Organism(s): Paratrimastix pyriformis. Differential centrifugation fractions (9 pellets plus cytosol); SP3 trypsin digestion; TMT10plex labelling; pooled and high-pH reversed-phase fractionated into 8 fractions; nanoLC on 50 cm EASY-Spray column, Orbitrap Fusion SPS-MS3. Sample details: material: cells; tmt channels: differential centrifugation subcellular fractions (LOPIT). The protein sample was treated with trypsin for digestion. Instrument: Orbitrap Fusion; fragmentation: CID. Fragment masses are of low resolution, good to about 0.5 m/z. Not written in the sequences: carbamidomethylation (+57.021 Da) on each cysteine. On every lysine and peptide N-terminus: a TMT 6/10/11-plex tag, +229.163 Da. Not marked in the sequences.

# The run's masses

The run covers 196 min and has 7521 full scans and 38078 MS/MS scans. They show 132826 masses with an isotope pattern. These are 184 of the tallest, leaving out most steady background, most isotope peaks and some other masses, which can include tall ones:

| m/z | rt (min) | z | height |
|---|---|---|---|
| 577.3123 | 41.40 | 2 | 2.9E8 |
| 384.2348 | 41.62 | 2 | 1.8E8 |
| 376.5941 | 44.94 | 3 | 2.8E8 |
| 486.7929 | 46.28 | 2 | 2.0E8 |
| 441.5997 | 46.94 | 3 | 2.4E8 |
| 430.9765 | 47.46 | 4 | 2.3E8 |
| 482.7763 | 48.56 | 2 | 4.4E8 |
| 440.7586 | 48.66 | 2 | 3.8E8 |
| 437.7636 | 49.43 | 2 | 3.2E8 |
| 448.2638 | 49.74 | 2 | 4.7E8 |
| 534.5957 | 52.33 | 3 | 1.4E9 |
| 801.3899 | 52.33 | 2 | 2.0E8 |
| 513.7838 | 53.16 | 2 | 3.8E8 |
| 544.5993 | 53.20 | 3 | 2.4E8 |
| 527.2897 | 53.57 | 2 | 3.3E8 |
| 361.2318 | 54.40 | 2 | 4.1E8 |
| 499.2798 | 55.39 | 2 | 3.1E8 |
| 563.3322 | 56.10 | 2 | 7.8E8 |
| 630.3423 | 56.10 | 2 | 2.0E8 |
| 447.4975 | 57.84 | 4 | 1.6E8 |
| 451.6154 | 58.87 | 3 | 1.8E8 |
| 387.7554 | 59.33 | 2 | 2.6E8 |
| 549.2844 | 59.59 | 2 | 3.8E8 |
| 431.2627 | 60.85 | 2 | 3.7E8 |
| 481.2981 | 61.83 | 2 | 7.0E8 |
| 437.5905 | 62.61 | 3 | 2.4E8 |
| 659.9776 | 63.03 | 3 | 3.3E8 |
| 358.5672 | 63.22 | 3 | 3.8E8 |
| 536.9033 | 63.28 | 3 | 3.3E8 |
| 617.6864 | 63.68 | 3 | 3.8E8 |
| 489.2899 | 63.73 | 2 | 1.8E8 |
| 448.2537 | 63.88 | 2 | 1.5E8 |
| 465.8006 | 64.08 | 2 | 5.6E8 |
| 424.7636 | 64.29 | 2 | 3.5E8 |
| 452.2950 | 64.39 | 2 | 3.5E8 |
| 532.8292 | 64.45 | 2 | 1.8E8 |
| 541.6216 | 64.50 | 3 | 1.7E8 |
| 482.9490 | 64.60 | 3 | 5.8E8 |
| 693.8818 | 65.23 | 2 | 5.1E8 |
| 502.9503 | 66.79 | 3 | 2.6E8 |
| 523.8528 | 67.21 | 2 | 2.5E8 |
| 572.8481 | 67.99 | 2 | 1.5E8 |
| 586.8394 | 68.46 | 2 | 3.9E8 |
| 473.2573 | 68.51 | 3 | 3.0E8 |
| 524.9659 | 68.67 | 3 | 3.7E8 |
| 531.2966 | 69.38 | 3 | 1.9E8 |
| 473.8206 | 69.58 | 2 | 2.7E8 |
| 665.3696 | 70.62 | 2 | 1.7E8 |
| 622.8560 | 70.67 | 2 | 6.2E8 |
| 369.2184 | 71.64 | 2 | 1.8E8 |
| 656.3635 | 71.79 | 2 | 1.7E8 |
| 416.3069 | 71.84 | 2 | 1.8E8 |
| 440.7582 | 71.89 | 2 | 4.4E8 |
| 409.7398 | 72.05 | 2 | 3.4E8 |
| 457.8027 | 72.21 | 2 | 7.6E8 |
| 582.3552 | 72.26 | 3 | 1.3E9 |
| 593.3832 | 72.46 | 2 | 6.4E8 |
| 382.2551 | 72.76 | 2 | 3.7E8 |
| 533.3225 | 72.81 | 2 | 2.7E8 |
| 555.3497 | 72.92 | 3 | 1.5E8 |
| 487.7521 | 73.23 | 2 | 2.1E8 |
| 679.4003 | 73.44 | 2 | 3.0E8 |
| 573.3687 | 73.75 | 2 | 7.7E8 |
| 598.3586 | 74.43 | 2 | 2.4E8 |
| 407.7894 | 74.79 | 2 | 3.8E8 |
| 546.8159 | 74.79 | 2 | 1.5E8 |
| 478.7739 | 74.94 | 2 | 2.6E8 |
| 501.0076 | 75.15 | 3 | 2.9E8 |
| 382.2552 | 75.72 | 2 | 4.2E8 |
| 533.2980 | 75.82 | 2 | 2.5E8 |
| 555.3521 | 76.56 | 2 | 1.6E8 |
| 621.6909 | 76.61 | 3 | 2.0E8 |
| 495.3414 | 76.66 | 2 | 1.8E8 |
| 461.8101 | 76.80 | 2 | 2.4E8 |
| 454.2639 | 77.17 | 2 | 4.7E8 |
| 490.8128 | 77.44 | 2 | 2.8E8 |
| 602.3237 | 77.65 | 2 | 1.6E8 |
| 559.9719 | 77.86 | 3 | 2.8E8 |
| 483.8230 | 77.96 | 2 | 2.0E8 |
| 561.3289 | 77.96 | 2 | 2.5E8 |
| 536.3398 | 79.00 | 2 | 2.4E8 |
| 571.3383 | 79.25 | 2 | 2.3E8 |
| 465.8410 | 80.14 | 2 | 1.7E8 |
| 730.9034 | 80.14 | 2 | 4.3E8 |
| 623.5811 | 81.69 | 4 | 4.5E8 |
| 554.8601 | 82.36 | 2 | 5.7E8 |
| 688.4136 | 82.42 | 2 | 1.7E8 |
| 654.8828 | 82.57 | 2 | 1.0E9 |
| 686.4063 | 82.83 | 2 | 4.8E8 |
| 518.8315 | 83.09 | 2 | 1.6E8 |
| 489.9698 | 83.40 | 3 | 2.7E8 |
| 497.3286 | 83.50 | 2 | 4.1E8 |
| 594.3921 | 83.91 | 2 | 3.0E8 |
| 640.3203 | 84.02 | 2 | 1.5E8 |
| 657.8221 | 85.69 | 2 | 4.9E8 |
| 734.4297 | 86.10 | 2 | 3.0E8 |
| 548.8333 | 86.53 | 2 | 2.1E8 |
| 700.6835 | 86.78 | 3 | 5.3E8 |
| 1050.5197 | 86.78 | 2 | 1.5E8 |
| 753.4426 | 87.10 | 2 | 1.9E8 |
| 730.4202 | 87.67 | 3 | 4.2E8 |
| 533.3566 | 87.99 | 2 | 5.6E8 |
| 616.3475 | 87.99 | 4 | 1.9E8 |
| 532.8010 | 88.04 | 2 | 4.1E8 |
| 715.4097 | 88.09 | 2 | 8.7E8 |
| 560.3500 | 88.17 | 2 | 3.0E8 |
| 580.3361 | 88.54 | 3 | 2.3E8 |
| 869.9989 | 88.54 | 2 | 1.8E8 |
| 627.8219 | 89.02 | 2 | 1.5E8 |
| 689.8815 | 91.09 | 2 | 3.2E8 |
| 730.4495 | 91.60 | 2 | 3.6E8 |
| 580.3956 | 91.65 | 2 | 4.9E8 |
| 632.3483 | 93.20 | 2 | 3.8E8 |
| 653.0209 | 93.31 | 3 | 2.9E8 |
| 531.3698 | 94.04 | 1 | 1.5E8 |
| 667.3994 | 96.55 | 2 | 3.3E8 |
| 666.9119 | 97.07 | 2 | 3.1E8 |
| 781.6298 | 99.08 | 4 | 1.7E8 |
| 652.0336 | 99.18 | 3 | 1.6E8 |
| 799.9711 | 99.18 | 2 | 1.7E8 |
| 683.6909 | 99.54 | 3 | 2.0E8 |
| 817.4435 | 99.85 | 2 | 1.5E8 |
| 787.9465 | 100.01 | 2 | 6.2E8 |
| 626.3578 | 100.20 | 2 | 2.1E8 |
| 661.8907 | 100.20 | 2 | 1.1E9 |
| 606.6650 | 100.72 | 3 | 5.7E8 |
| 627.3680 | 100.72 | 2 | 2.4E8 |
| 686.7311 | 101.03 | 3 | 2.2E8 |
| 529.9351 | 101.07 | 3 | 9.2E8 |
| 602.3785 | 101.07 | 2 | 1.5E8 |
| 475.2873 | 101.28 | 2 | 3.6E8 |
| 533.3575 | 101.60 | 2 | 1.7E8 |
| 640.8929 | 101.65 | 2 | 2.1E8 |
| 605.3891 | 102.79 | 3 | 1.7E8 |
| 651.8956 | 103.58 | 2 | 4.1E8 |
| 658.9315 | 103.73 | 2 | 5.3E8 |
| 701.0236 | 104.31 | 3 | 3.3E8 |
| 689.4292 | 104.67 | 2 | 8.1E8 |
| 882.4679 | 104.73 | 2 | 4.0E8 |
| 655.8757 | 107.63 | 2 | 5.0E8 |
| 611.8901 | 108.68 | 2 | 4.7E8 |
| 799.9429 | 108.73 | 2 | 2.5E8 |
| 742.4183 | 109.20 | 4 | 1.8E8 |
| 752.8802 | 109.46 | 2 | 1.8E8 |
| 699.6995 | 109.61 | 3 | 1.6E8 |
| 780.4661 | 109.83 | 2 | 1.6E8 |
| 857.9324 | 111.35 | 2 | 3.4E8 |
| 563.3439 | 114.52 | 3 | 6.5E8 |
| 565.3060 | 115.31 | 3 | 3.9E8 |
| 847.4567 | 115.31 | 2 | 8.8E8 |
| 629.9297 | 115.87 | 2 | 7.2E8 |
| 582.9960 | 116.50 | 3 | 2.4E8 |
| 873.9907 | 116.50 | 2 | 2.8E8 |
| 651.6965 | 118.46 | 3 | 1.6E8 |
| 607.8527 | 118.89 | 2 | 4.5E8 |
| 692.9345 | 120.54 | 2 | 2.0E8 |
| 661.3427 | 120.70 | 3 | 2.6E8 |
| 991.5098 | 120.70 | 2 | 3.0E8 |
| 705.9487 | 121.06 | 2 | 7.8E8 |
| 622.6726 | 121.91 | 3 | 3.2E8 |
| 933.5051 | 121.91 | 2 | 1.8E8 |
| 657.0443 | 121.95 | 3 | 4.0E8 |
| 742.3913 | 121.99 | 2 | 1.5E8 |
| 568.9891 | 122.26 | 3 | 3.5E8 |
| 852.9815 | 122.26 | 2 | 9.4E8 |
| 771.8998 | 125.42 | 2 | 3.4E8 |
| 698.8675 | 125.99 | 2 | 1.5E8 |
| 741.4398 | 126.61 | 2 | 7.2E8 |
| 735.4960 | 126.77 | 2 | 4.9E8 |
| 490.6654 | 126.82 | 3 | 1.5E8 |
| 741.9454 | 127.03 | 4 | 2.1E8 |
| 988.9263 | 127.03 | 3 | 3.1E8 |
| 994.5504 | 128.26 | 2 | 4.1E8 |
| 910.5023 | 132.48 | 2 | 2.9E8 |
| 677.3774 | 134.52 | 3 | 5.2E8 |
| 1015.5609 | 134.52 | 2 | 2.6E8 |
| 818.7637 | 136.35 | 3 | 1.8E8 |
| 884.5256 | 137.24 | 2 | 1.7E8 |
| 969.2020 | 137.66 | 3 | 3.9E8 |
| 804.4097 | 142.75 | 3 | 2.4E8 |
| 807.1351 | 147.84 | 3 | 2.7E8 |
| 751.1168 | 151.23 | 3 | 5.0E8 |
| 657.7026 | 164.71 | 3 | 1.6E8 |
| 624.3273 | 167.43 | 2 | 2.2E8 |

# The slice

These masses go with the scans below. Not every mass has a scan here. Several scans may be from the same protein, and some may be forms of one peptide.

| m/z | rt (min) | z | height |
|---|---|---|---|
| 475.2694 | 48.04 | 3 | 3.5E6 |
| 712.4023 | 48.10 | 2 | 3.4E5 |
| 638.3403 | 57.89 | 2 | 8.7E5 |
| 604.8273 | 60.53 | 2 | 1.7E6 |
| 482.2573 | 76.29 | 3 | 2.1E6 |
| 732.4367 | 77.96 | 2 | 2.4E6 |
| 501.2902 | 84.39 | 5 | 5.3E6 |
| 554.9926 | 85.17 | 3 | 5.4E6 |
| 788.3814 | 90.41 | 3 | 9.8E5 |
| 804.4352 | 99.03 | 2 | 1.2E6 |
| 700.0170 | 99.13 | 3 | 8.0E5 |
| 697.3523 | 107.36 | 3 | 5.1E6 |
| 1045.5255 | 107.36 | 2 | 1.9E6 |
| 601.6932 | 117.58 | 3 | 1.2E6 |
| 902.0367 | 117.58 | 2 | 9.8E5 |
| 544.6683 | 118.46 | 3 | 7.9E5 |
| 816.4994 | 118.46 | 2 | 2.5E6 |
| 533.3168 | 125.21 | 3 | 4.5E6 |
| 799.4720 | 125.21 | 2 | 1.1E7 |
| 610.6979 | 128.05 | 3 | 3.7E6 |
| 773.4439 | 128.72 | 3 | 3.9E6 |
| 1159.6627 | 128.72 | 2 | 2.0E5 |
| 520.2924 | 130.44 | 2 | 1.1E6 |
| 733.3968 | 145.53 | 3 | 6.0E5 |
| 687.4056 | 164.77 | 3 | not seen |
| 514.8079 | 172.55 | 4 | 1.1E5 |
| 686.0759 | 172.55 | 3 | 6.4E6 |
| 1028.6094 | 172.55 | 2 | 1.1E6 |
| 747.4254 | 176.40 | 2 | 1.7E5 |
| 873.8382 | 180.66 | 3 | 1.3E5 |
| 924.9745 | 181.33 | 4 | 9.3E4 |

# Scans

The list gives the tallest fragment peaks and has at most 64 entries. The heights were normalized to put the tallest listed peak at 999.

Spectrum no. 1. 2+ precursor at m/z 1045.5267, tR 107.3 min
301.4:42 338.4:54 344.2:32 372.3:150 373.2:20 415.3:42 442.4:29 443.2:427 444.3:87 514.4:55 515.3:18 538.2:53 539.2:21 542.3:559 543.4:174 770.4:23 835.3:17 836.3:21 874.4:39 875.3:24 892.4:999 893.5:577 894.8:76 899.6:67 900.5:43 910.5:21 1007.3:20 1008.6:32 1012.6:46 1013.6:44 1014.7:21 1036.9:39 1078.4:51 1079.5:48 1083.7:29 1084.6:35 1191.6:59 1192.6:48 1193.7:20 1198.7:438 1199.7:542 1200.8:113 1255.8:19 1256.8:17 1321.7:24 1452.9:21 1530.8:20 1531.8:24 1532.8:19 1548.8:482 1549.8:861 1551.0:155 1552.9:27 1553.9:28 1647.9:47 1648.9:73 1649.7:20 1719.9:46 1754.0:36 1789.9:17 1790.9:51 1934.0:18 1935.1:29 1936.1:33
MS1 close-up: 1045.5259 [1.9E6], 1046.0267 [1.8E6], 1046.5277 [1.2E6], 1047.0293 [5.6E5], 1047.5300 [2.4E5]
Likeliest peptide: AAAVPMEIADGPAEAEYR
Probability correct: 0.99
Marked peaks:
338.4  y2 +YR
538.2  y4 +AE
892.4  y8
1007.3  y9 +D
1078.4  y10 +A
1191.6  y11 +I
1548.8  y14 +PME
1647.9  y15 +V
1789.9  y17 +AA
301.4  b1 +A
372.3  b2 +A
443.2  b3 +A
542.3  b4 +V
770.4  b6 +PM
899.6  b7 +E
1012.6  b8 +I
1083.7  b9 +A
1198.7  b10 +D
1255.8  b11 +G
1552.9  b14 +PAE
874.4  y8-H2O
1530.8  y14-H2O
1531.8  y14-NH3
344.2  a2
415.3  a3
514.4  a4
373.2  b2 iso1
444.3  b3 iso1
539.2  y4 iso1
543.4  b4 iso1
875.3  y8-H2O iso1
893.5  y8 iso1
900.5  b7 iso1
1192.6  y11 iso1
1256.8  b11 iso1
1532.8  y14-NH3 iso1
1553.9  b14 iso1

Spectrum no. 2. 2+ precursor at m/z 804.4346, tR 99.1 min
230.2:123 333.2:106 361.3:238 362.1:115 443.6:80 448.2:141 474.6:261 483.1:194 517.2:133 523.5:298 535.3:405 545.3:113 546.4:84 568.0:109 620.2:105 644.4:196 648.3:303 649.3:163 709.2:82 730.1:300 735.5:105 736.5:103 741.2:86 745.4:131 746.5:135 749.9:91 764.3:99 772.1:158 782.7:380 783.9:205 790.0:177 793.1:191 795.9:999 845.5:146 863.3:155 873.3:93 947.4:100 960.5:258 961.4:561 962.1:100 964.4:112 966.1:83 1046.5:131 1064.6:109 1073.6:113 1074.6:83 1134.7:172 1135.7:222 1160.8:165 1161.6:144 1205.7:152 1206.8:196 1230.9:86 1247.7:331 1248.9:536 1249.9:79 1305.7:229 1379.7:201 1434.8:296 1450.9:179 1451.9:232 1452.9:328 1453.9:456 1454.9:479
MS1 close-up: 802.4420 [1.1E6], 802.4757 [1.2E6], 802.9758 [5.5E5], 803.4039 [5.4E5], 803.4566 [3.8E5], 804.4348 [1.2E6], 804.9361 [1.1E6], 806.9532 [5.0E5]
Likeliest peptide: MSSISQTVAAVER
Probability correct: 0.99
Marked peaks:
545.3  y5
644.4  y6 +V
745.4  y7 +T
960.5  y9 +SQ
1073.6  y10 +I
1160.8  y11 +S
1247.7  y12 +S
361.3  b1 +M
448.2  b2 +S
535.3  b3 +S
648.3  b4 +I
735.5  b5 +S
1134.7  b9
1205.7  b10 +A
845.5  b6-H2O
947.4  b7-NH3
1046.5  b8-NH3
333.2  a1
649.3  b4 iso1
1074.6  y10 iso1

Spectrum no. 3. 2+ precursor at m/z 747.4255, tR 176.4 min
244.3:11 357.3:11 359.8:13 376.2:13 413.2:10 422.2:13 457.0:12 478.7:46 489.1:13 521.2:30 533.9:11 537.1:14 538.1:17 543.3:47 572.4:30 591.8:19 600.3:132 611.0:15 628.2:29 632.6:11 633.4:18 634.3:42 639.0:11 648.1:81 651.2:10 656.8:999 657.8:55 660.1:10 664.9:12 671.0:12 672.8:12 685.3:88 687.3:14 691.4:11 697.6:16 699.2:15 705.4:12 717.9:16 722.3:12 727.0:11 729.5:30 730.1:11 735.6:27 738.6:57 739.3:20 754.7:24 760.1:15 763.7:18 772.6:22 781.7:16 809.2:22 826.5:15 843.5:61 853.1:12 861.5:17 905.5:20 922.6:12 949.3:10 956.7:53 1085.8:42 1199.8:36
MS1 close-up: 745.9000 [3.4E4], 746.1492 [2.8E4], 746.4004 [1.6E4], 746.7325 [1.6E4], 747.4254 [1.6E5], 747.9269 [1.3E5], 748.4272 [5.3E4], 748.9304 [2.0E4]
Likeliest peptide: QTLLSALENLY
Probability correct: 0.99
Marked peaks:
572.4  b3 +QTL
685.3  b4 +L
772.6  b5 +S
843.5  b6 +A
956.7  b7 +L
1085.8  b8 +E
1199.8  b9 +N
521.2  y4-NH3
634.3  y5-NH3
905.5  y8-NH3
754.7  b5-H2O
738.6  precursor-H2O²⁺

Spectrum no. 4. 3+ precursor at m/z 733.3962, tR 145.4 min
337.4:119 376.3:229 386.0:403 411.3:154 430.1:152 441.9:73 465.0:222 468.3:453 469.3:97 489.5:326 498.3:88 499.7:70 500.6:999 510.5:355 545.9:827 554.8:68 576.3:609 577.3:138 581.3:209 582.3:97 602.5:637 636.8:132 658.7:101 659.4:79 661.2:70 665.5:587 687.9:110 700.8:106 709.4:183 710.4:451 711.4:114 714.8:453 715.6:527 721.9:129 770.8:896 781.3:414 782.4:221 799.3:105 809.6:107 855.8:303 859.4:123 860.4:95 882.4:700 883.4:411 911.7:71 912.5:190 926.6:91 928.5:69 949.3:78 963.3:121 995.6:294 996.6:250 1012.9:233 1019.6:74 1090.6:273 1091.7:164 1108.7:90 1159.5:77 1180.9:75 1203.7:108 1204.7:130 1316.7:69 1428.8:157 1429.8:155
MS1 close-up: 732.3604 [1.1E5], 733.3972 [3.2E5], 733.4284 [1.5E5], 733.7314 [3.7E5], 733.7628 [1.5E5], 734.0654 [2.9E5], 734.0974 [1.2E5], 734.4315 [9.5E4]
Likeliest peptide: QAFPWCALLTAELGHVR
Probability correct: 0.99
Marked peaks:
468.3  y4
581.3  y5 +L
710.4  y6 +E
781.3  y7 +A
882.4  y8 +T
441.9  y8²⁺
995.6  y9 +L
498.3  y9²⁺
1108.7  y10 +L
554.8  y10²⁺
576.3  b3 +QAF
337.4  b4²⁺ +P
859.4  b5 +W
1019.6  b6 +C
510.5  b6²⁺
1203.7  b8 +AL
602.5  b8²⁺
1316.7  b9 +L
658.7  b9²⁺
709.4  b10²⁺ +T
809.6  b12²⁺ +AE
963.3  b15²⁺ +LGH
1012.9  b16²⁺ +V
661.2  y12-H2O²⁺
411.3  y3 or b2-H2O
545.9  b7²⁺ or y10-H2O²⁺
1090.6  b7 or y10-H2O
469.3  y4 iso1
577.3  b3 iso1
582.3  y5 iso1
711.4  y6 iso1
782.4  y7 iso1
883.4  y8 iso1

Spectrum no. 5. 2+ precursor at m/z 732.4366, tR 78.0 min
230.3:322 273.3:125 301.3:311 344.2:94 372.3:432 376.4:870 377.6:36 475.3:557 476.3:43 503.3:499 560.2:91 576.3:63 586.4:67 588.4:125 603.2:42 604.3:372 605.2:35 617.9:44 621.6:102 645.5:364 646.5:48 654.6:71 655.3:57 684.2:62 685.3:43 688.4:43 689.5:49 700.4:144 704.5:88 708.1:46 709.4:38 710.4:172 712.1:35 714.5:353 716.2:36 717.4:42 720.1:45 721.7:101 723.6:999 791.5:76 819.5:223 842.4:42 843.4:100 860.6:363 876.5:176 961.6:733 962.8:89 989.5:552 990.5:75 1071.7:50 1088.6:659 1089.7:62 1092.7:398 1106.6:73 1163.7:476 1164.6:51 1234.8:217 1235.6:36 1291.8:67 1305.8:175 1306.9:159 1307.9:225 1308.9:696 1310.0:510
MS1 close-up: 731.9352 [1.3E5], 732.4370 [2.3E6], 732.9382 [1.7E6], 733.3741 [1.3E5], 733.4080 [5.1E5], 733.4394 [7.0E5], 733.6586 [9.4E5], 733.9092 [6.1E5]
Likeliest peptide: AAMTQSGLVK
Probability correct: 0.99
Marked peaks:
376.4  y1 +K
588.4  y3 +LV
645.5  y4 +G
860.6  y6 +QS
961.6  y7 +T
1092.7  y8 +M
1163.7  y9 +A
301.3  b1 +A
372.3  b2 +A
503.3  b3 +M
604.3  b4 +T
819.5  b6 +QS
876.5  b7 +G
989.5  b8 +L
1088.6  b9 +V
586.4  b4-H2O
1071.7  b9-NH3
273.3  a1
344.2  a2
576.3  a4
704.5  a5
791.5  a6
475.3  y2 or a3
714.5  b5-H2O or y5-H2O
723.6  precursor-H2O²⁺
377.6  y1 iso1
605.2  b4 iso1
646.5  y4 iso1
962.8  y7 iso1
990.5  b8 iso1
1089.7  b9 iso1
1164.6  y9 iso1

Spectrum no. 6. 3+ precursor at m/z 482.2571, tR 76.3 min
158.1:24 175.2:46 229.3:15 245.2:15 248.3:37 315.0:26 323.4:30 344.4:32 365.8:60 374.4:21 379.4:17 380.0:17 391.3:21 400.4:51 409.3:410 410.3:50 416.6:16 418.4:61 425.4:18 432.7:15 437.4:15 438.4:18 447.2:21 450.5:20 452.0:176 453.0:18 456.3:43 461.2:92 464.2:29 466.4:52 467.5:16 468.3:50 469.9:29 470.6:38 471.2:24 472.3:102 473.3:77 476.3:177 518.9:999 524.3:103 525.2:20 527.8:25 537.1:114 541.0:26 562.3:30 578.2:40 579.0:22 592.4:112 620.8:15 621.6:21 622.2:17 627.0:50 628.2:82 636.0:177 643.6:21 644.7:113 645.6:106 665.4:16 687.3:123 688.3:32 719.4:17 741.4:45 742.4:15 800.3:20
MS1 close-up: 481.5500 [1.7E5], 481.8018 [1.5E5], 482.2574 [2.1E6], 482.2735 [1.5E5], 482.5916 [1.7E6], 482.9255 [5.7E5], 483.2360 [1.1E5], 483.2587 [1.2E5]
Likeliest peptide: RVCIYDFSR
Probability correct: 0.99
Marked peaks:
175.2  y1 +R
409.3  y3 +FS
524.3  y4 +D
687.3  y5 +Y
344.4  y5²⁺
461.2  b5²⁺
518.9  b6²⁺ +D
592.4  b7²⁺ +F
636.0  b8²⁺ +S
158.1  y1-NH3
391.3  y3-H2O
741.4  b4-NH3
476.3  precursor-H2O³⁺
410.3  y3 iso1
525.2  y4 iso1
688.3  y5 iso1
742.4  b4-NH3 iso1

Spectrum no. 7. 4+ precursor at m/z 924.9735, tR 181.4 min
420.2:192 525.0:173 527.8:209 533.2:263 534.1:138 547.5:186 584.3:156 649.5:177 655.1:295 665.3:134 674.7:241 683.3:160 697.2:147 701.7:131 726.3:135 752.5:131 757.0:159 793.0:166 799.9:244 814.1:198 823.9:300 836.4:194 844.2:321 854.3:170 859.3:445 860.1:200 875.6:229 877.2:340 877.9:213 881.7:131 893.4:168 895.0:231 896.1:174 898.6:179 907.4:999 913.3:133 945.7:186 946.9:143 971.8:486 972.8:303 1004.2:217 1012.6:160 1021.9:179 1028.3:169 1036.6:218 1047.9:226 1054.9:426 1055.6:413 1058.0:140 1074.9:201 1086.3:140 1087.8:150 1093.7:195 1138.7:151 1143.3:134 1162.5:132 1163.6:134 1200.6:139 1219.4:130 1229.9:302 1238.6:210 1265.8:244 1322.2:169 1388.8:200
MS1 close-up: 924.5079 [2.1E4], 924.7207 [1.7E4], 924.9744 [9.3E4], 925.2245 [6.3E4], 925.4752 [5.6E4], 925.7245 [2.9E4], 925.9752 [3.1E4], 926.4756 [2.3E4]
Likeliest peptide: unassigned

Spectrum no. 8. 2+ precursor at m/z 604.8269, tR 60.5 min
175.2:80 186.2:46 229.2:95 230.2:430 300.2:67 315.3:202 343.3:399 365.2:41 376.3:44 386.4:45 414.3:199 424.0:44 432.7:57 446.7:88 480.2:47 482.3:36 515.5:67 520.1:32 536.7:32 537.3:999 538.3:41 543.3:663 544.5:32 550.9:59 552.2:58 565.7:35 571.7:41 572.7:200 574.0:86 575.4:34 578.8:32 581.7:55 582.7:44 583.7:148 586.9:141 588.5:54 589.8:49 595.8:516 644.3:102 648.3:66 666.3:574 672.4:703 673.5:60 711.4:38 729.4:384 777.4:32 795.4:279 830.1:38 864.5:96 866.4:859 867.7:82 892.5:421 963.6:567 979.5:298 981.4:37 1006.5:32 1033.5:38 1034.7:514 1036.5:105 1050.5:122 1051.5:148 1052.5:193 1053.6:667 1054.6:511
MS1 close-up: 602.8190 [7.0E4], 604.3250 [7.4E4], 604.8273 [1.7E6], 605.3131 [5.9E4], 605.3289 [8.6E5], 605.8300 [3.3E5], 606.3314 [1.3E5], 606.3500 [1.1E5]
Likeliest peptide: LAEEGYAAR
Probability correct: 0.99
Marked peaks:
175.2  y1 +R
480.2  y4 +YAA
537.3  y5 +G
666.3  y6 +E
795.4  y7 +E
866.4  y8 +A
343.3  b1 +L
414.3  b2 +A
543.3  b3 +E
672.4  b4 +E
729.4  b5 +G
892.5  b6 +Y
963.6  b7 +A
1034.7  b8 +A
229.2  y2-NH3
300.2  y3-NH3
648.3  y6-H2O
777.4  y7-H2O
711.4  b5-H2O
315.3  a1
386.4  a2
515.5  a3
864.5  a6
595.8  precursor-H2O²⁺
538.3  y5 iso1
544.5  b3 iso1
673.5  b4 iso1

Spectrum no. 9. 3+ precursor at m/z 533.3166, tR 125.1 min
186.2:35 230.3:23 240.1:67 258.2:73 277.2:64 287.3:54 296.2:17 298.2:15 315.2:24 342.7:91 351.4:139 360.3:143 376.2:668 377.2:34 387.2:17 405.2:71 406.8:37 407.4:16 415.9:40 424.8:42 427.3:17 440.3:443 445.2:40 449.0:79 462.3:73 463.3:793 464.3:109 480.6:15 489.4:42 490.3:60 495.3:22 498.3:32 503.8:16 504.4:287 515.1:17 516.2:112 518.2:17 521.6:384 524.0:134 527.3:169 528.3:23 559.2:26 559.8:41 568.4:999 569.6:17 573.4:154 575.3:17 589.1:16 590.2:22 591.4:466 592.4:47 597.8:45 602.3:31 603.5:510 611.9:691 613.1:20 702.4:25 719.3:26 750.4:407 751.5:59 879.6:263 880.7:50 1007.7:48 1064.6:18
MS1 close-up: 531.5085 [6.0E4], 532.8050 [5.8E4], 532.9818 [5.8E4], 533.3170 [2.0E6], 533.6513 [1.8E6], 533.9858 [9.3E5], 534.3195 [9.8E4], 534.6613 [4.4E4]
Likeliest peptide: LFIFEQGASK
Probability correct: 0.99
Marked peaks:
376.2  y1 +K
463.3  y2 +S
591.4  y4 +GA
719.3  y5 +Q
360.3  y5²⁺
424.8  y6²⁺ +E
498.3  y7²⁺ +F
490.3  b2 +LF
603.5  b3 +I
750.4  b4 +F
879.6  b5 +E
440.3  b5²⁺
1007.7  b6 +Q
504.4  b6²⁺
1064.6  b7 +G
568.4  b8²⁺ +A
611.9  b9²⁺ +S
445.2  y2-H2O
516.2  y3-H2O
573.4  y4-H2O
351.4  y5-H2O²⁺
495.3  b6-H2O²⁺
524.0  b7-H2O²⁺
315.2  a1
462.3  a2
527.3  precursor-H2O³⁺
377.2  y1 iso1
464.3  y2 iso1
592.4  y4 iso1
751.5  b4 iso1
880.7  b5 iso1

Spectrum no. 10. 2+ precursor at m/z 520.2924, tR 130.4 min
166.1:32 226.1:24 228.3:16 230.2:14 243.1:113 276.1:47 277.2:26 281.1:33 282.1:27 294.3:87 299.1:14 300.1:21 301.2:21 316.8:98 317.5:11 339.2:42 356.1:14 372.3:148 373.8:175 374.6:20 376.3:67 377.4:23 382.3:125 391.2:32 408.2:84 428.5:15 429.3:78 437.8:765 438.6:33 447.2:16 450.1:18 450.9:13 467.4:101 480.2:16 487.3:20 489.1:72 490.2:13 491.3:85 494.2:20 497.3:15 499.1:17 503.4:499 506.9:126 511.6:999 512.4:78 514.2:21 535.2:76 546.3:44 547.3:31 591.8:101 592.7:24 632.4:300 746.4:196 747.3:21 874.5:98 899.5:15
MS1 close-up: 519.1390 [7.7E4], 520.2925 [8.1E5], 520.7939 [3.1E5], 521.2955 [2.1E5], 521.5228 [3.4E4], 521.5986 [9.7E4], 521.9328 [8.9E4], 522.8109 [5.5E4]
Likeliest peptide: AAFLNQF
Probability correct: 0.98
Marked peaks:
166.1  y1 +F
294.3  y2 +Q
408.2  y3 +N
301.2  b1 +A
372.3  b2 +A
632.4  b4 +FL
746.4  b5 +N
874.5  b6 +Q
276.1  y2-H2O
391.2  y3-NH3
491.3  a3
511.6  precursor-H2O²⁺
747.3  b5 iso1

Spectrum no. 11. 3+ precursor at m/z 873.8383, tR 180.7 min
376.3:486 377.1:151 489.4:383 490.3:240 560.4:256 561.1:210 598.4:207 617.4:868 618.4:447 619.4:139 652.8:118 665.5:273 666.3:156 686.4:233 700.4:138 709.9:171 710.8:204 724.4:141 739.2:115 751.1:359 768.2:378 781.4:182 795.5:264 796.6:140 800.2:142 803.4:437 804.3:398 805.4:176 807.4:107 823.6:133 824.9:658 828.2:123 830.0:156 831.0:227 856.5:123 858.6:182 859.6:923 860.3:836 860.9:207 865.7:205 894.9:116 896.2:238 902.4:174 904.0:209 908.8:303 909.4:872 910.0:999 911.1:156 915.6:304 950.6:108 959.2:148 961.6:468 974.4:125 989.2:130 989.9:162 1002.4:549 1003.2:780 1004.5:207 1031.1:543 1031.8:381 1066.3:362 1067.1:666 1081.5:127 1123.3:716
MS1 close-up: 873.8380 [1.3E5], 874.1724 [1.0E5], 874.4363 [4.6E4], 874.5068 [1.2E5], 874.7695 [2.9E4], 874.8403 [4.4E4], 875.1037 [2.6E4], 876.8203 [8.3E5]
Likeliest peptide: TFM(+15.99)VAPQLTLADLAVWGALK
Probability correct: 0.90
Marked peaks:
376.3  y1 +K
489.4  y2 +L
560.4  y3 +A
617.4  y4 +G
724.4  b4
795.5  b5 +A
709.9  b11²⁺
859.6  b14²⁺ +DLA
909.4  b15²⁺ +V
1002.4  b16²⁺ +W
1066.3  b18²⁺ +GA
665.5  b10-H2O²⁺
377.1  y1 iso1
618.4  y4 iso1
796.6  b5 iso1

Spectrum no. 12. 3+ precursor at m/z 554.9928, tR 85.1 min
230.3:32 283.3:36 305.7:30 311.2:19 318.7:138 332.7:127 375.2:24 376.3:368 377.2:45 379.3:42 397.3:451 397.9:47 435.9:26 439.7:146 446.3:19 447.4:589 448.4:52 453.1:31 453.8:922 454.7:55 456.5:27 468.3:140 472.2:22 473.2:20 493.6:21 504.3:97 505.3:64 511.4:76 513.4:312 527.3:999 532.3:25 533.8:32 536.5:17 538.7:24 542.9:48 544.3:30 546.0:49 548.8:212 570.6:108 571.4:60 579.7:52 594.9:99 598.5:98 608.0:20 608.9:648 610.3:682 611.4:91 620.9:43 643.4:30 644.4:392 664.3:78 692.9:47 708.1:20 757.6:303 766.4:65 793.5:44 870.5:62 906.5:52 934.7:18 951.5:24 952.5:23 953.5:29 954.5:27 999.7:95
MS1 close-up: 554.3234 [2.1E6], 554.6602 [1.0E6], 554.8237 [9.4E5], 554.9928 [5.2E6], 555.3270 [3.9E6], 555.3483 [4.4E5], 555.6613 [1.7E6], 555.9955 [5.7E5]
Likeliest peptide: THPVEIFYAK
Probability correct: 0.99
Marked peaks:
376.3  y1 +K
447.4  y2 +A
610.3  y3 +Y
757.6  y4 +F
870.5  y5 +I
435.9  y5²⁺
999.7  y6 +E
598.5  y8²⁺ +PV
468.3  b2 +TH
664.3  b4 +PV
332.7  b4²⁺
793.5  b5 +E
397.3  b5²⁺
906.5  b6 +I
453.8  b6²⁺
527.3  b7²⁺ +F
608.9  b8²⁺ +Y
644.4  b9²⁺ +A
377.2  y1 iso1
448.4  y2 iso1
611.4  y3 iso1

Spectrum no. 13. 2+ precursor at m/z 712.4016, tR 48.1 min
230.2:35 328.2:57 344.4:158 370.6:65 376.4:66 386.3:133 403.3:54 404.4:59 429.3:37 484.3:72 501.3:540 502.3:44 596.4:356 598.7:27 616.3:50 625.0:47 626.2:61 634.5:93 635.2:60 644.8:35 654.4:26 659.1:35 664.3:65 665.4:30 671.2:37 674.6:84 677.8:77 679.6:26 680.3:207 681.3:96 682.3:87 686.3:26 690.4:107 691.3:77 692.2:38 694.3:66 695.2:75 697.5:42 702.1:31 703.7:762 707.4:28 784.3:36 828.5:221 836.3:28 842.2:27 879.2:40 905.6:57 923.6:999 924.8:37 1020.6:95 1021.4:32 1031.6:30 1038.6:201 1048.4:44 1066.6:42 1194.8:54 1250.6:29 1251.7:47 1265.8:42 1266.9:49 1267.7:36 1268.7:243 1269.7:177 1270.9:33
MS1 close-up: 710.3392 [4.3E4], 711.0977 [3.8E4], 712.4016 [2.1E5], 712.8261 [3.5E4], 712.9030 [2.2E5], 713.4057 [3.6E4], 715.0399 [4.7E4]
Likeliest peptide: RDPTEGYK
Probability correct: 0.99
Marked peaks:
376.4  y1 +K
596.4  y3 +GY
923.6  y6 +PTE
1038.6  y7 +D
386.3  b1 +R
501.3  b2 +D
828.5  b5 +PTE
1048.4  b7 +GY
707.4  y4-H2O
905.6  y6-H2O
484.3  b2-NH3
1031.6  b7-NH3
1020.6  y7-H2O or a7
703.7  precursor-H2O²⁺
502.3  b2 iso1

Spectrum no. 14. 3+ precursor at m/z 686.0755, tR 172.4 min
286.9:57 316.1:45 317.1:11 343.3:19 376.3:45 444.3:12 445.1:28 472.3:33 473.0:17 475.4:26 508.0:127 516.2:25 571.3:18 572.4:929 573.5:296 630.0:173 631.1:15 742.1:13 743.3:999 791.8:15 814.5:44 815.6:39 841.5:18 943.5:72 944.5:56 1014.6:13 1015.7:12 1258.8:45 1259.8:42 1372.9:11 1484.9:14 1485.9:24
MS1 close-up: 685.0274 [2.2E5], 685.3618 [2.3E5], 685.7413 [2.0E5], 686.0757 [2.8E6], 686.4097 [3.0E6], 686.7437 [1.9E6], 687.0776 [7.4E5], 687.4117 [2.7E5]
Likeliest peptide: LTWLAEAEDLLPVK
Probability correct: 0.99
Marked peaks:
376.3  y1 +K
475.4  y2 +V
572.4  y3 +P
286.9  y3²⁺
343.3  b1 +L
814.5  b5
943.5  b6 +E
472.3  b6²⁺
1014.6  b7 +A
508.0  b7²⁺
1258.8  b9 +ED
630.0  b9²⁺
1484.9  b11 +LL
743.3  b11²⁺
573.5  y3 iso1
1259.8  b9 iso1

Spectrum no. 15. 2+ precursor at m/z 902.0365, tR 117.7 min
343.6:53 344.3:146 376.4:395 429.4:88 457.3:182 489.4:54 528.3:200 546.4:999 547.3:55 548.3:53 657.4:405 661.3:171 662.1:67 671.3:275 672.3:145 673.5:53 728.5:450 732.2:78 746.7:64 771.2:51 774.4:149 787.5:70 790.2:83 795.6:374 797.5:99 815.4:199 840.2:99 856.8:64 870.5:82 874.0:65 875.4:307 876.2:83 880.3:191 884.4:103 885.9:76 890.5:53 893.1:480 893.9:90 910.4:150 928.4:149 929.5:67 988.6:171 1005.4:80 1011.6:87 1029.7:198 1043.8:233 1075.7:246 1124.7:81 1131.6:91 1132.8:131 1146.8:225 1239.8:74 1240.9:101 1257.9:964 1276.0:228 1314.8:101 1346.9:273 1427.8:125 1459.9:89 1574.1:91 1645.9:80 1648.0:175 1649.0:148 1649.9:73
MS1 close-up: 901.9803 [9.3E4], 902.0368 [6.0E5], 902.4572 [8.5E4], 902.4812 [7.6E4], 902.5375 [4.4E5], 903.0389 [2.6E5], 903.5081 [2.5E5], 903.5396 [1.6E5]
Likeliest peptide: NIAEASLTIDGIK
Probability correct: 0.99
Marked peaks:
376.4  y1 +K
489.4  y2 +I
546.4  y3 +G
661.3  y4 +D
774.4  y5 +I
875.4  y6 +T
988.6  y7 +L
1075.7  y8 +S
1146.8  y9 +A
1346.9  y11 +AE
1459.9  y12 +I
344.3  b1 +N
457.3  b2 +I
528.3  b3 +A
657.4  b4 +E
728.5  b5 +A
815.4  b6 +S
928.4  b7 +L
1029.7  b8 +T
1257.9  b10 +ID
1314.8  b11 +G
1427.8  b12 +I
797.5  b6-H2O
910.4  b7-H2O
1011.6  b8-H2O
1124.7  b9-H2O
1239.8  b10-H2O
429.4  a2
787.5  a6
893.1  precursor-H2O²⁺
547.3  y3 iso1
662.1  y4 iso1
876.2  y6 iso1
929.5  b7 iso1

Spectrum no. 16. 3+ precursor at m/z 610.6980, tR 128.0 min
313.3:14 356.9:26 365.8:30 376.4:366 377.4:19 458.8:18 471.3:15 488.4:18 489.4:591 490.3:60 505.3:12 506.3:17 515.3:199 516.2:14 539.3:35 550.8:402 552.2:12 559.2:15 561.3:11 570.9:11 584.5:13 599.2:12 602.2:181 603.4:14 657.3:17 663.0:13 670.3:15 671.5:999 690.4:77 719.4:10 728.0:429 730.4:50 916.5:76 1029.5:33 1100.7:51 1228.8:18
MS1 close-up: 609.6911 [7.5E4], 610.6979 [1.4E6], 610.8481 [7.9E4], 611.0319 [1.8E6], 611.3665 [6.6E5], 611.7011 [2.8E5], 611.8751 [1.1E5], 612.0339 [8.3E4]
Likeliest peptide: LPSFQPEAIELK
Probability correct: 0.70
Next best: TVDGLQALQDALK (0.10); LPSFQPEAEILK (0.05)
Marked peaks, taking the likeliest candidate:
376.4  y1 +K
489.4  y2 +L
671.5  b10²⁺
728.0  b11²⁺ +L
377.4  y1 iso1
490.3  y2 iso1

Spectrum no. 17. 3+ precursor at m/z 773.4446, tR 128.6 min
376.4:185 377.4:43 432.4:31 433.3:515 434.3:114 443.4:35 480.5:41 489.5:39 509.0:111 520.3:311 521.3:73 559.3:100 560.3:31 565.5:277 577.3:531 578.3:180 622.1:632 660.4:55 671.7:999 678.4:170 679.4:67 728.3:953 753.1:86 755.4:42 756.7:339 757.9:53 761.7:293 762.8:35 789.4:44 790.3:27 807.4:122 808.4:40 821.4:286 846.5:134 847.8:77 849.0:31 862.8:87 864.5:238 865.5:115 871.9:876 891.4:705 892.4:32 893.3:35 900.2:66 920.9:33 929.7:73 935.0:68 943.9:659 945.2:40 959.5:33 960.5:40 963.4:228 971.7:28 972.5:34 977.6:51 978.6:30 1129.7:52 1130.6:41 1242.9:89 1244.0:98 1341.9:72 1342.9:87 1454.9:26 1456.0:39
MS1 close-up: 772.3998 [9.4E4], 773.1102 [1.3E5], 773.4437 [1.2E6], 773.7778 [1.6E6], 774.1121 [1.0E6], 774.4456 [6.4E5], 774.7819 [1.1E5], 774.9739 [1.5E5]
Likeliest peptide: ALTQNQMLIVIGETGSGK
Probability correct: 0.99
Marked peaks:
376.4  y1 +K
433.3  y2 +G
520.3  y3 +S
577.3  y4 +G
678.4  y5 +T
807.4  y6 +E
864.5  y7 +G
977.6  y8 +I
509.0  b7²⁺
1129.7  b8 +L
565.5  b8²⁺
622.1  b9²⁺ +I
1341.9  b10 +V
671.7  b10²⁺
1454.9  b11 +I
728.3  b11²⁺
756.7  b12²⁺ +G
821.4  b13²⁺ +E
871.9  b14²⁺ +T
900.2  b15²⁺ +G
943.9  b16²⁺ +S
559.3  y4-H2O
660.4  y5-H2O
789.4  y6-H2O
846.5  y7-H2O
959.5  y8-H2O
960.5  y8-NH3
862.8  b14-H2O²⁺
377.4  y1 iso1
434.3  y2 iso1
521.3  y3 iso1
578.3  y4 iso1
679.4  y5 iso1
790.3  y6-H2O iso1
808.4  y6 iso1
865.5  y7 iso1
978.6  y8 iso1
1130.6  b8 iso1

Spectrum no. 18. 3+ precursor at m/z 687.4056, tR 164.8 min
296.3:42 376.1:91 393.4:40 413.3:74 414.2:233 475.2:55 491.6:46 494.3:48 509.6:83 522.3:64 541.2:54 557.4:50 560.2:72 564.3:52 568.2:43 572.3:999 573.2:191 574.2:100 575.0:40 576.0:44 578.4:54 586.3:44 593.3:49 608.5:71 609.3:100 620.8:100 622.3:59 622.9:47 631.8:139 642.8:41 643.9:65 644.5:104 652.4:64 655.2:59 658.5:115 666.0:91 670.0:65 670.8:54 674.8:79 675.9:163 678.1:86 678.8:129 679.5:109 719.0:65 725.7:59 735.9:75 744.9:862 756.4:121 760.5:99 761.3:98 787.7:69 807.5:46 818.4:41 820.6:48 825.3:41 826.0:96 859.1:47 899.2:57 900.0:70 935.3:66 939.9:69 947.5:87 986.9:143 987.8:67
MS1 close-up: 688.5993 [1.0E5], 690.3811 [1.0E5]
Relative to scan 14, this peptide measures about 3.99 Da heavier. Recurring here: that scan's y1, y2 and y3. Moved by the same mass, divided by the ion's charge: that scan's b5 to 818.4, b6 to 947.5, b7²⁺ to 509.6, b9²⁺ to 631.8, b11²⁺ to 744.9.
Likeliest peptide: LTW(+3.99)LAEAEDLLPVK
Probability correct: 0.80
Marked peaks:
376.1  y1 +K
475.2  y2 +V
572.3  y3 +P
557.4  y8²⁺
818.4  b5
947.5  b6 +E
509.6  b7²⁺ +A
631.8  b9²⁺ +ED
744.9  b11²⁺ +LL
679.5  b10-H2O²⁺
573.2  y3 iso1

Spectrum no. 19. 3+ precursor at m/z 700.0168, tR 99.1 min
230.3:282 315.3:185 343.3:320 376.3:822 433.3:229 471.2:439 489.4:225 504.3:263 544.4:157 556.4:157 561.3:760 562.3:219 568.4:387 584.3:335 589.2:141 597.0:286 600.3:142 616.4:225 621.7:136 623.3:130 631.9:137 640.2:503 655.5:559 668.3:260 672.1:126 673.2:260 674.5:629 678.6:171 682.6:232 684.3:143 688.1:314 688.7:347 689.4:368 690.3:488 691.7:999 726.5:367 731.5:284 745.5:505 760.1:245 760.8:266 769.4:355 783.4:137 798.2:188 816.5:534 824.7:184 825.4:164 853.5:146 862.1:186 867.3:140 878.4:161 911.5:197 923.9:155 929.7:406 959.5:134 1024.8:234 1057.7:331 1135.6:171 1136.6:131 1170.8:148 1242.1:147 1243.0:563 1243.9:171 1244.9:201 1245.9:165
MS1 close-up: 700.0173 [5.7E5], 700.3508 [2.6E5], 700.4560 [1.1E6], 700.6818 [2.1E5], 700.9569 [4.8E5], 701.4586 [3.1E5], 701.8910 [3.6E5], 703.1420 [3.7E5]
Likeliest peptide: LWAMM(+15.99)QEGSEEGQK
Probability correct: 0.95
Marked peaks:
376.3  y1 +K
504.3  y2 +Q
561.3  y3 +G
690.3  y4 +E
684.3  y10²⁺
343.3  b1 +L
600.3  b3 +WA
731.5  b4 +M
1135.6  b7 +M(+15.99)QE
568.4  b7²⁺
597.0  b8²⁺ +G
640.2  b9²⁺ +S
769.4  b11²⁺ +EE
798.2  b12²⁺ +G
862.1  b13²⁺ +Q
544.4  y3-NH3
315.3  a1
878.4  b5 or y13²⁺
562.3  y3 iso1
1136.6  b7 iso1

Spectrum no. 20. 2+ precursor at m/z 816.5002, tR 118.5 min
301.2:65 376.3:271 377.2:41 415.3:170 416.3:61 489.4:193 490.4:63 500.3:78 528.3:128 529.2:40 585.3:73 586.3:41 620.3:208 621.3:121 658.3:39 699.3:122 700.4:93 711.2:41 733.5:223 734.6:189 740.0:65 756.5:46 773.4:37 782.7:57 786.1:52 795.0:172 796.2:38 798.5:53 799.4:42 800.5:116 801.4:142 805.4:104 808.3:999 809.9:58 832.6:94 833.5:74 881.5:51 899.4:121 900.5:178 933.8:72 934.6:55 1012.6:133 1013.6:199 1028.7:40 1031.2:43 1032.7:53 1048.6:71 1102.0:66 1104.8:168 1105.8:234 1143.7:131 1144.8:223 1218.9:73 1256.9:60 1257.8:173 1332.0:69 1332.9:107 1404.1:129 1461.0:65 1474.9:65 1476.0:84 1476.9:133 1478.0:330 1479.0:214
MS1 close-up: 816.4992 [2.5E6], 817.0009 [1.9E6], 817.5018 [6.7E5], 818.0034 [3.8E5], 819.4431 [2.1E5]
Likeliest peptide: ANLGNTVLMLK
Probability correct: 0.99
Marked peaks:
376.3  y1 +K
489.4  y2 +L
620.3  y3 +M
733.5  y4 +L
832.6  y5 +V
933.8  y6 +T
1104.8  y8 +GN
301.2  b1 +A
415.3  b2 +N
528.3  b3 +L
585.3  b4 +G
699.3  b5 +N
800.5  b6 +T
899.4  b7 +V
1012.6  b8 +L
1143.7  b9 +M
881.5  b7-H2O
500.3  a3
808.3  precursor-NH3²⁺
377.2  y1 iso1
416.3  b2 iso1
490.4  y2 iso1
529.2  b3 iso1
934.6  y6 iso1

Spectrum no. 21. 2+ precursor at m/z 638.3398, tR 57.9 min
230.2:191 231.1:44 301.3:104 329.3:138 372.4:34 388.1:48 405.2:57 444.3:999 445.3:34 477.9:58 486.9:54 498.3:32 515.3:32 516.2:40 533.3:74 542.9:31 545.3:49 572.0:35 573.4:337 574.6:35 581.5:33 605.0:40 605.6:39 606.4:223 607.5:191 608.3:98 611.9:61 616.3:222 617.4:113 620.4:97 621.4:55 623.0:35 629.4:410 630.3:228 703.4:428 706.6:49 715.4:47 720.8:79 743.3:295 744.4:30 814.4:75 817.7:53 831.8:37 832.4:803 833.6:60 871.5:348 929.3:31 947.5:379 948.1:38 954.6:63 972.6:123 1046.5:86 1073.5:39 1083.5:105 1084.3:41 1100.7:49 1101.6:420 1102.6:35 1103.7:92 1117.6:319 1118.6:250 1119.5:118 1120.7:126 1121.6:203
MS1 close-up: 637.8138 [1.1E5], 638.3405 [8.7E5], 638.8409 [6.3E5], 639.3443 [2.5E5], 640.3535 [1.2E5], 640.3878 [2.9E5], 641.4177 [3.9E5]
Likeliest peptide: VDEGLQTER
Probability correct: 0.99
Marked peaks:
405.2  y3 +TER
533.3  y4 +Q
703.4  y6 +GL
832.4  y7 +E
947.5  y8 +D
329.3  b1 +V
444.3  b2 +D
573.4  b3 +E
743.3  b5 +GL
871.5  b6 +Q
972.6  b7 +T
1101.6  b8 +E
388.1  y3-NH3
515.3  y4-H2O
516.2  y4-NH3
814.4  y7-H2O
954.6  b7-H2O
1083.5  b8-H2O
301.3  a1
545.3  a3
629.4  precursor-H2O²⁺
445.3  b2 iso1
744.4  b5 iso1
833.6  y7 iso1
1084.3  b8-H2O iso1
1102.6  b8 iso1

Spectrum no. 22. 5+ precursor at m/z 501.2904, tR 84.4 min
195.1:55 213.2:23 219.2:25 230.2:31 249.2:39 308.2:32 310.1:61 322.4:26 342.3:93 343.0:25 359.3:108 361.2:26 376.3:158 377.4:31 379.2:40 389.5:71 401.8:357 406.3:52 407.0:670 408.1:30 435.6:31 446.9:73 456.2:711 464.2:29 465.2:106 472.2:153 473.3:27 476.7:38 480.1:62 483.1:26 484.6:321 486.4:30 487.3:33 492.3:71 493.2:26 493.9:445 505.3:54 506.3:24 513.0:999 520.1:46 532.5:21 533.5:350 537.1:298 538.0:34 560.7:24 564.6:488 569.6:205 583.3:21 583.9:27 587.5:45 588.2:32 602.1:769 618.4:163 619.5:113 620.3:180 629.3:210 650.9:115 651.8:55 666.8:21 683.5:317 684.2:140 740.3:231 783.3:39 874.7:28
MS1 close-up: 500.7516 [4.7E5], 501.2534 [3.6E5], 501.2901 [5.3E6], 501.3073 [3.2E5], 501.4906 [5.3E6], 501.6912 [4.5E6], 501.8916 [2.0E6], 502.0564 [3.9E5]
Likeliest peptide: EQRPLVLHYIPDGHIEK
Probability correct: 0.99
Marked peaks:
376.3  y1 +K
505.3  y2 +E
618.4  y3 +I
407.0  y5²⁺ +GH
513.0  y7²⁺ +PD
569.6  y8²⁺ +I
650.9  y9²⁺ +Y
359.3  b1 +E
533.5  b7²⁺
602.1  b8²⁺ +H
401.8  b8³⁺
683.5  b9²⁺ +Y
456.2  b9³⁺
493.9  b10³⁺ +I
564.6  b12³⁺ +PD
629.3  b14³⁺ +GH
740.3  b4 or b10²⁺
377.4  y1 iso1
506.3  y2 iso1

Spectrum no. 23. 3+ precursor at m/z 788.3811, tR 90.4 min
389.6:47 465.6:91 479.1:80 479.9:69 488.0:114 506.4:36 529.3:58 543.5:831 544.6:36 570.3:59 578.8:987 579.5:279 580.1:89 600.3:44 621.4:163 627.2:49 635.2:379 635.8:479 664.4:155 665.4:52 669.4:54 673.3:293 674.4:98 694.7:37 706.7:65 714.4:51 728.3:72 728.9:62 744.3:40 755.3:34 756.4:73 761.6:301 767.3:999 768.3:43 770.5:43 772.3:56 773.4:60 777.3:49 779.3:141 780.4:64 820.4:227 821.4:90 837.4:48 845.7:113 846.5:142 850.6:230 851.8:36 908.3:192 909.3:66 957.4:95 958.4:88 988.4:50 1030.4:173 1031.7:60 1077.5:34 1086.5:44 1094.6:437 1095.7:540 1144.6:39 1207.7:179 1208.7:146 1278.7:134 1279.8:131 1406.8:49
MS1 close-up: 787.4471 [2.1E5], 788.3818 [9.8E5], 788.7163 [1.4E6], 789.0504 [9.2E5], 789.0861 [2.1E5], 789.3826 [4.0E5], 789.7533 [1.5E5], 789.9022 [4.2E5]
Likeliest peptide: ENAEFHQAIWEDM(+15.99)QTLR
Probability correct: 0.99
Marked peaks:
664.4  y5
779.3  y6 +D
908.3  y7 +E
1094.6  y8 +W
1207.7  y9 +I
1278.7  y10 +A
1406.8  y11 +Q
772.3  y12²⁺ +H
845.7  y13²⁺ +F
673.3  b4
820.4  b5 +F
957.4  b6 +H
479.1  b6²⁺
543.5  b7²⁺ +Q
578.8  b8²⁺ +A
635.8  b9²⁺ +I
728.3  b10²⁺ +W
850.6  b12²⁺ +ED
1077.5  y8-NH3
665.4  y5 iso1
674.4  b4 iso1
780.4  y6 iso1
821.4  b5 iso1
909.3  y7 iso1
1208.7  y9 iso1
1279.8  y10 iso1

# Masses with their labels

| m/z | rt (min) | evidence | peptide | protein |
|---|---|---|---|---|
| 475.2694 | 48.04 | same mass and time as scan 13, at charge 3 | RDPTEGYK | RNA helicase (A0ABQ8UV61) |
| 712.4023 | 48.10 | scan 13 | RDPTEGYK | RNA helicase (A0ABQ8UV61) |
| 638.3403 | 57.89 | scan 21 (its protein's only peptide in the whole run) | VDEGLQTER | Uncharacterized protein (A0ABQ8UIH3) (rests on one peptide) |
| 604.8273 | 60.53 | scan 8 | LAEEGYAAR | RNA helicase (A0ABQ8UV61) |
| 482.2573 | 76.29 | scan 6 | RVCIYDFSR | glutamate--tRNA ligase (A0ABQ8UM84) |
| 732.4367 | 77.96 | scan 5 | AAMTQSGLVK | RNA helicase (A0ABQ8UV61) |
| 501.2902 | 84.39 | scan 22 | EQRPLVLHYIPDGHIEK | glutamate--tRNA ligase (A0ABQ8UM84) |
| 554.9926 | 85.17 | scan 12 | THPVEIFYAK | RNA helicase (A0ABQ8UV61) |
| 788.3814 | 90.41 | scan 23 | ENAEFHQAIWEDM(+15.99)QTLR | glutamate--tRNA ligase (A0ABQ8UM84) |
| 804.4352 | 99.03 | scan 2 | MSSISQTVAAVER | RNA helicase (A0ABQ8UV61) |
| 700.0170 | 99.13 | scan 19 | LWAMM(+15.99)QEGSEEGQK | glutamate--tRNA ligase (A0ABQ8UM84) |
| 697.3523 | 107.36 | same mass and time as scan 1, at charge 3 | AAAVPMEIADGPAEAEYR | glutamate--tRNA ligase (A0ABQ8UM84) |
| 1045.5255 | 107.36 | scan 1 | AAAVPMEIADGPAEAEYR | glutamate--tRNA ligase (A0ABQ8UM84) |
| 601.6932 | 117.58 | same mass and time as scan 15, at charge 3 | NIAEASLTIDGIK | RNA helicase (A0ABQ8UV61) |
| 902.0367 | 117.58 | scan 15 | NIAEASLTIDGIK | RNA helicase (A0ABQ8UV61) |
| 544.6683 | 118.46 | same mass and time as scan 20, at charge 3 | ANLGNTVLMLK | RNA helicase (A0ABQ8UV61) |
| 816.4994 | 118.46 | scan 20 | ANLGNTVLMLK | RNA helicase (A0ABQ8UV61) |
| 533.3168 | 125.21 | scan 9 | LFIFEQGASK | glutamate--tRNA ligase (A0ABQ8UM84) |
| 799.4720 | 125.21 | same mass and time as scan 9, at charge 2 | LFIFEQGASK | glutamate--tRNA ligase (A0ABQ8UM84) |
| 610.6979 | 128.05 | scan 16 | LPSFQPEAIELK (uncertain) | F-box domain-containing protein (A0ABQ8UFU0), if the peptide is right |
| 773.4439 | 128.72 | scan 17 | ALTQNQMLIVIGETGSGK | RNA helicase (A0ABQ8UV61) |
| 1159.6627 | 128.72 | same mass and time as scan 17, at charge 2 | ALTQNQMLIVIGETGSGK | RNA helicase (A0ABQ8UV61) |
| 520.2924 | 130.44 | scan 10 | AAFLNQF | glutamate--tRNA ligase (A0ABQ8UM84) |
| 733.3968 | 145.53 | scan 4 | QAFPWCALLTAELGHVR | glutamate--tRNA ligase (A0ABQ8UM84) |
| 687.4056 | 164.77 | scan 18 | LTW(+3.99)LAEAEDLLPVK (uncertain) | glutamate--tRNA ligase (A0ABQ8UM84), if the peptide is right |
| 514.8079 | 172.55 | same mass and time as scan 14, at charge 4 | LTWLAEAEDLLPVK | glutamate--tRNA ligase (A0ABQ8UM84) |
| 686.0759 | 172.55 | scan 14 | LTWLAEAEDLLPVK | glutamate--tRNA ligase (A0ABQ8UM84) |
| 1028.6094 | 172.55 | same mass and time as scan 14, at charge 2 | LTWLAEAEDLLPVK | glutamate--tRNA ligase (A0ABQ8UM84) |
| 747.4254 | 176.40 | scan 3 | QTLLSALENLY | RNA helicase (A0ABQ8UV61) |
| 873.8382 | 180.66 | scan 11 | TFM(+15.99)VAPQLTLADLAVWGALK | glutamate--tRNA ligase (A0ABQ8UM84) |
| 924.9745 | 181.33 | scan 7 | not assigned | - |

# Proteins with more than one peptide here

- Scans 1, 4, 6, 9, 10, 11, 14, 19, 22 and 23: 10 peptides of glutamate--tRNA ligase (PAPYR_6554, A0ABQ8UM84). These scans cover residues 8-24, 108-127, 262-268, 289-305, 367-380, 462-470, 518-527, 558-575, 653-666 and 731-747 of its 756 residues. Scan 18 may belong here too.
- Scans 2, 3, 5, 8, 12, 13, 15, 17 and 20: 9 peptides of RNA helicase (PAPYR_216, A0ABQ8UV61). These scans cover residues 79-91, 386-395, 487-504, 512-520, 678-687, 777-789, 860-870, 889-899 and 1055-1062 of its 1149 residues.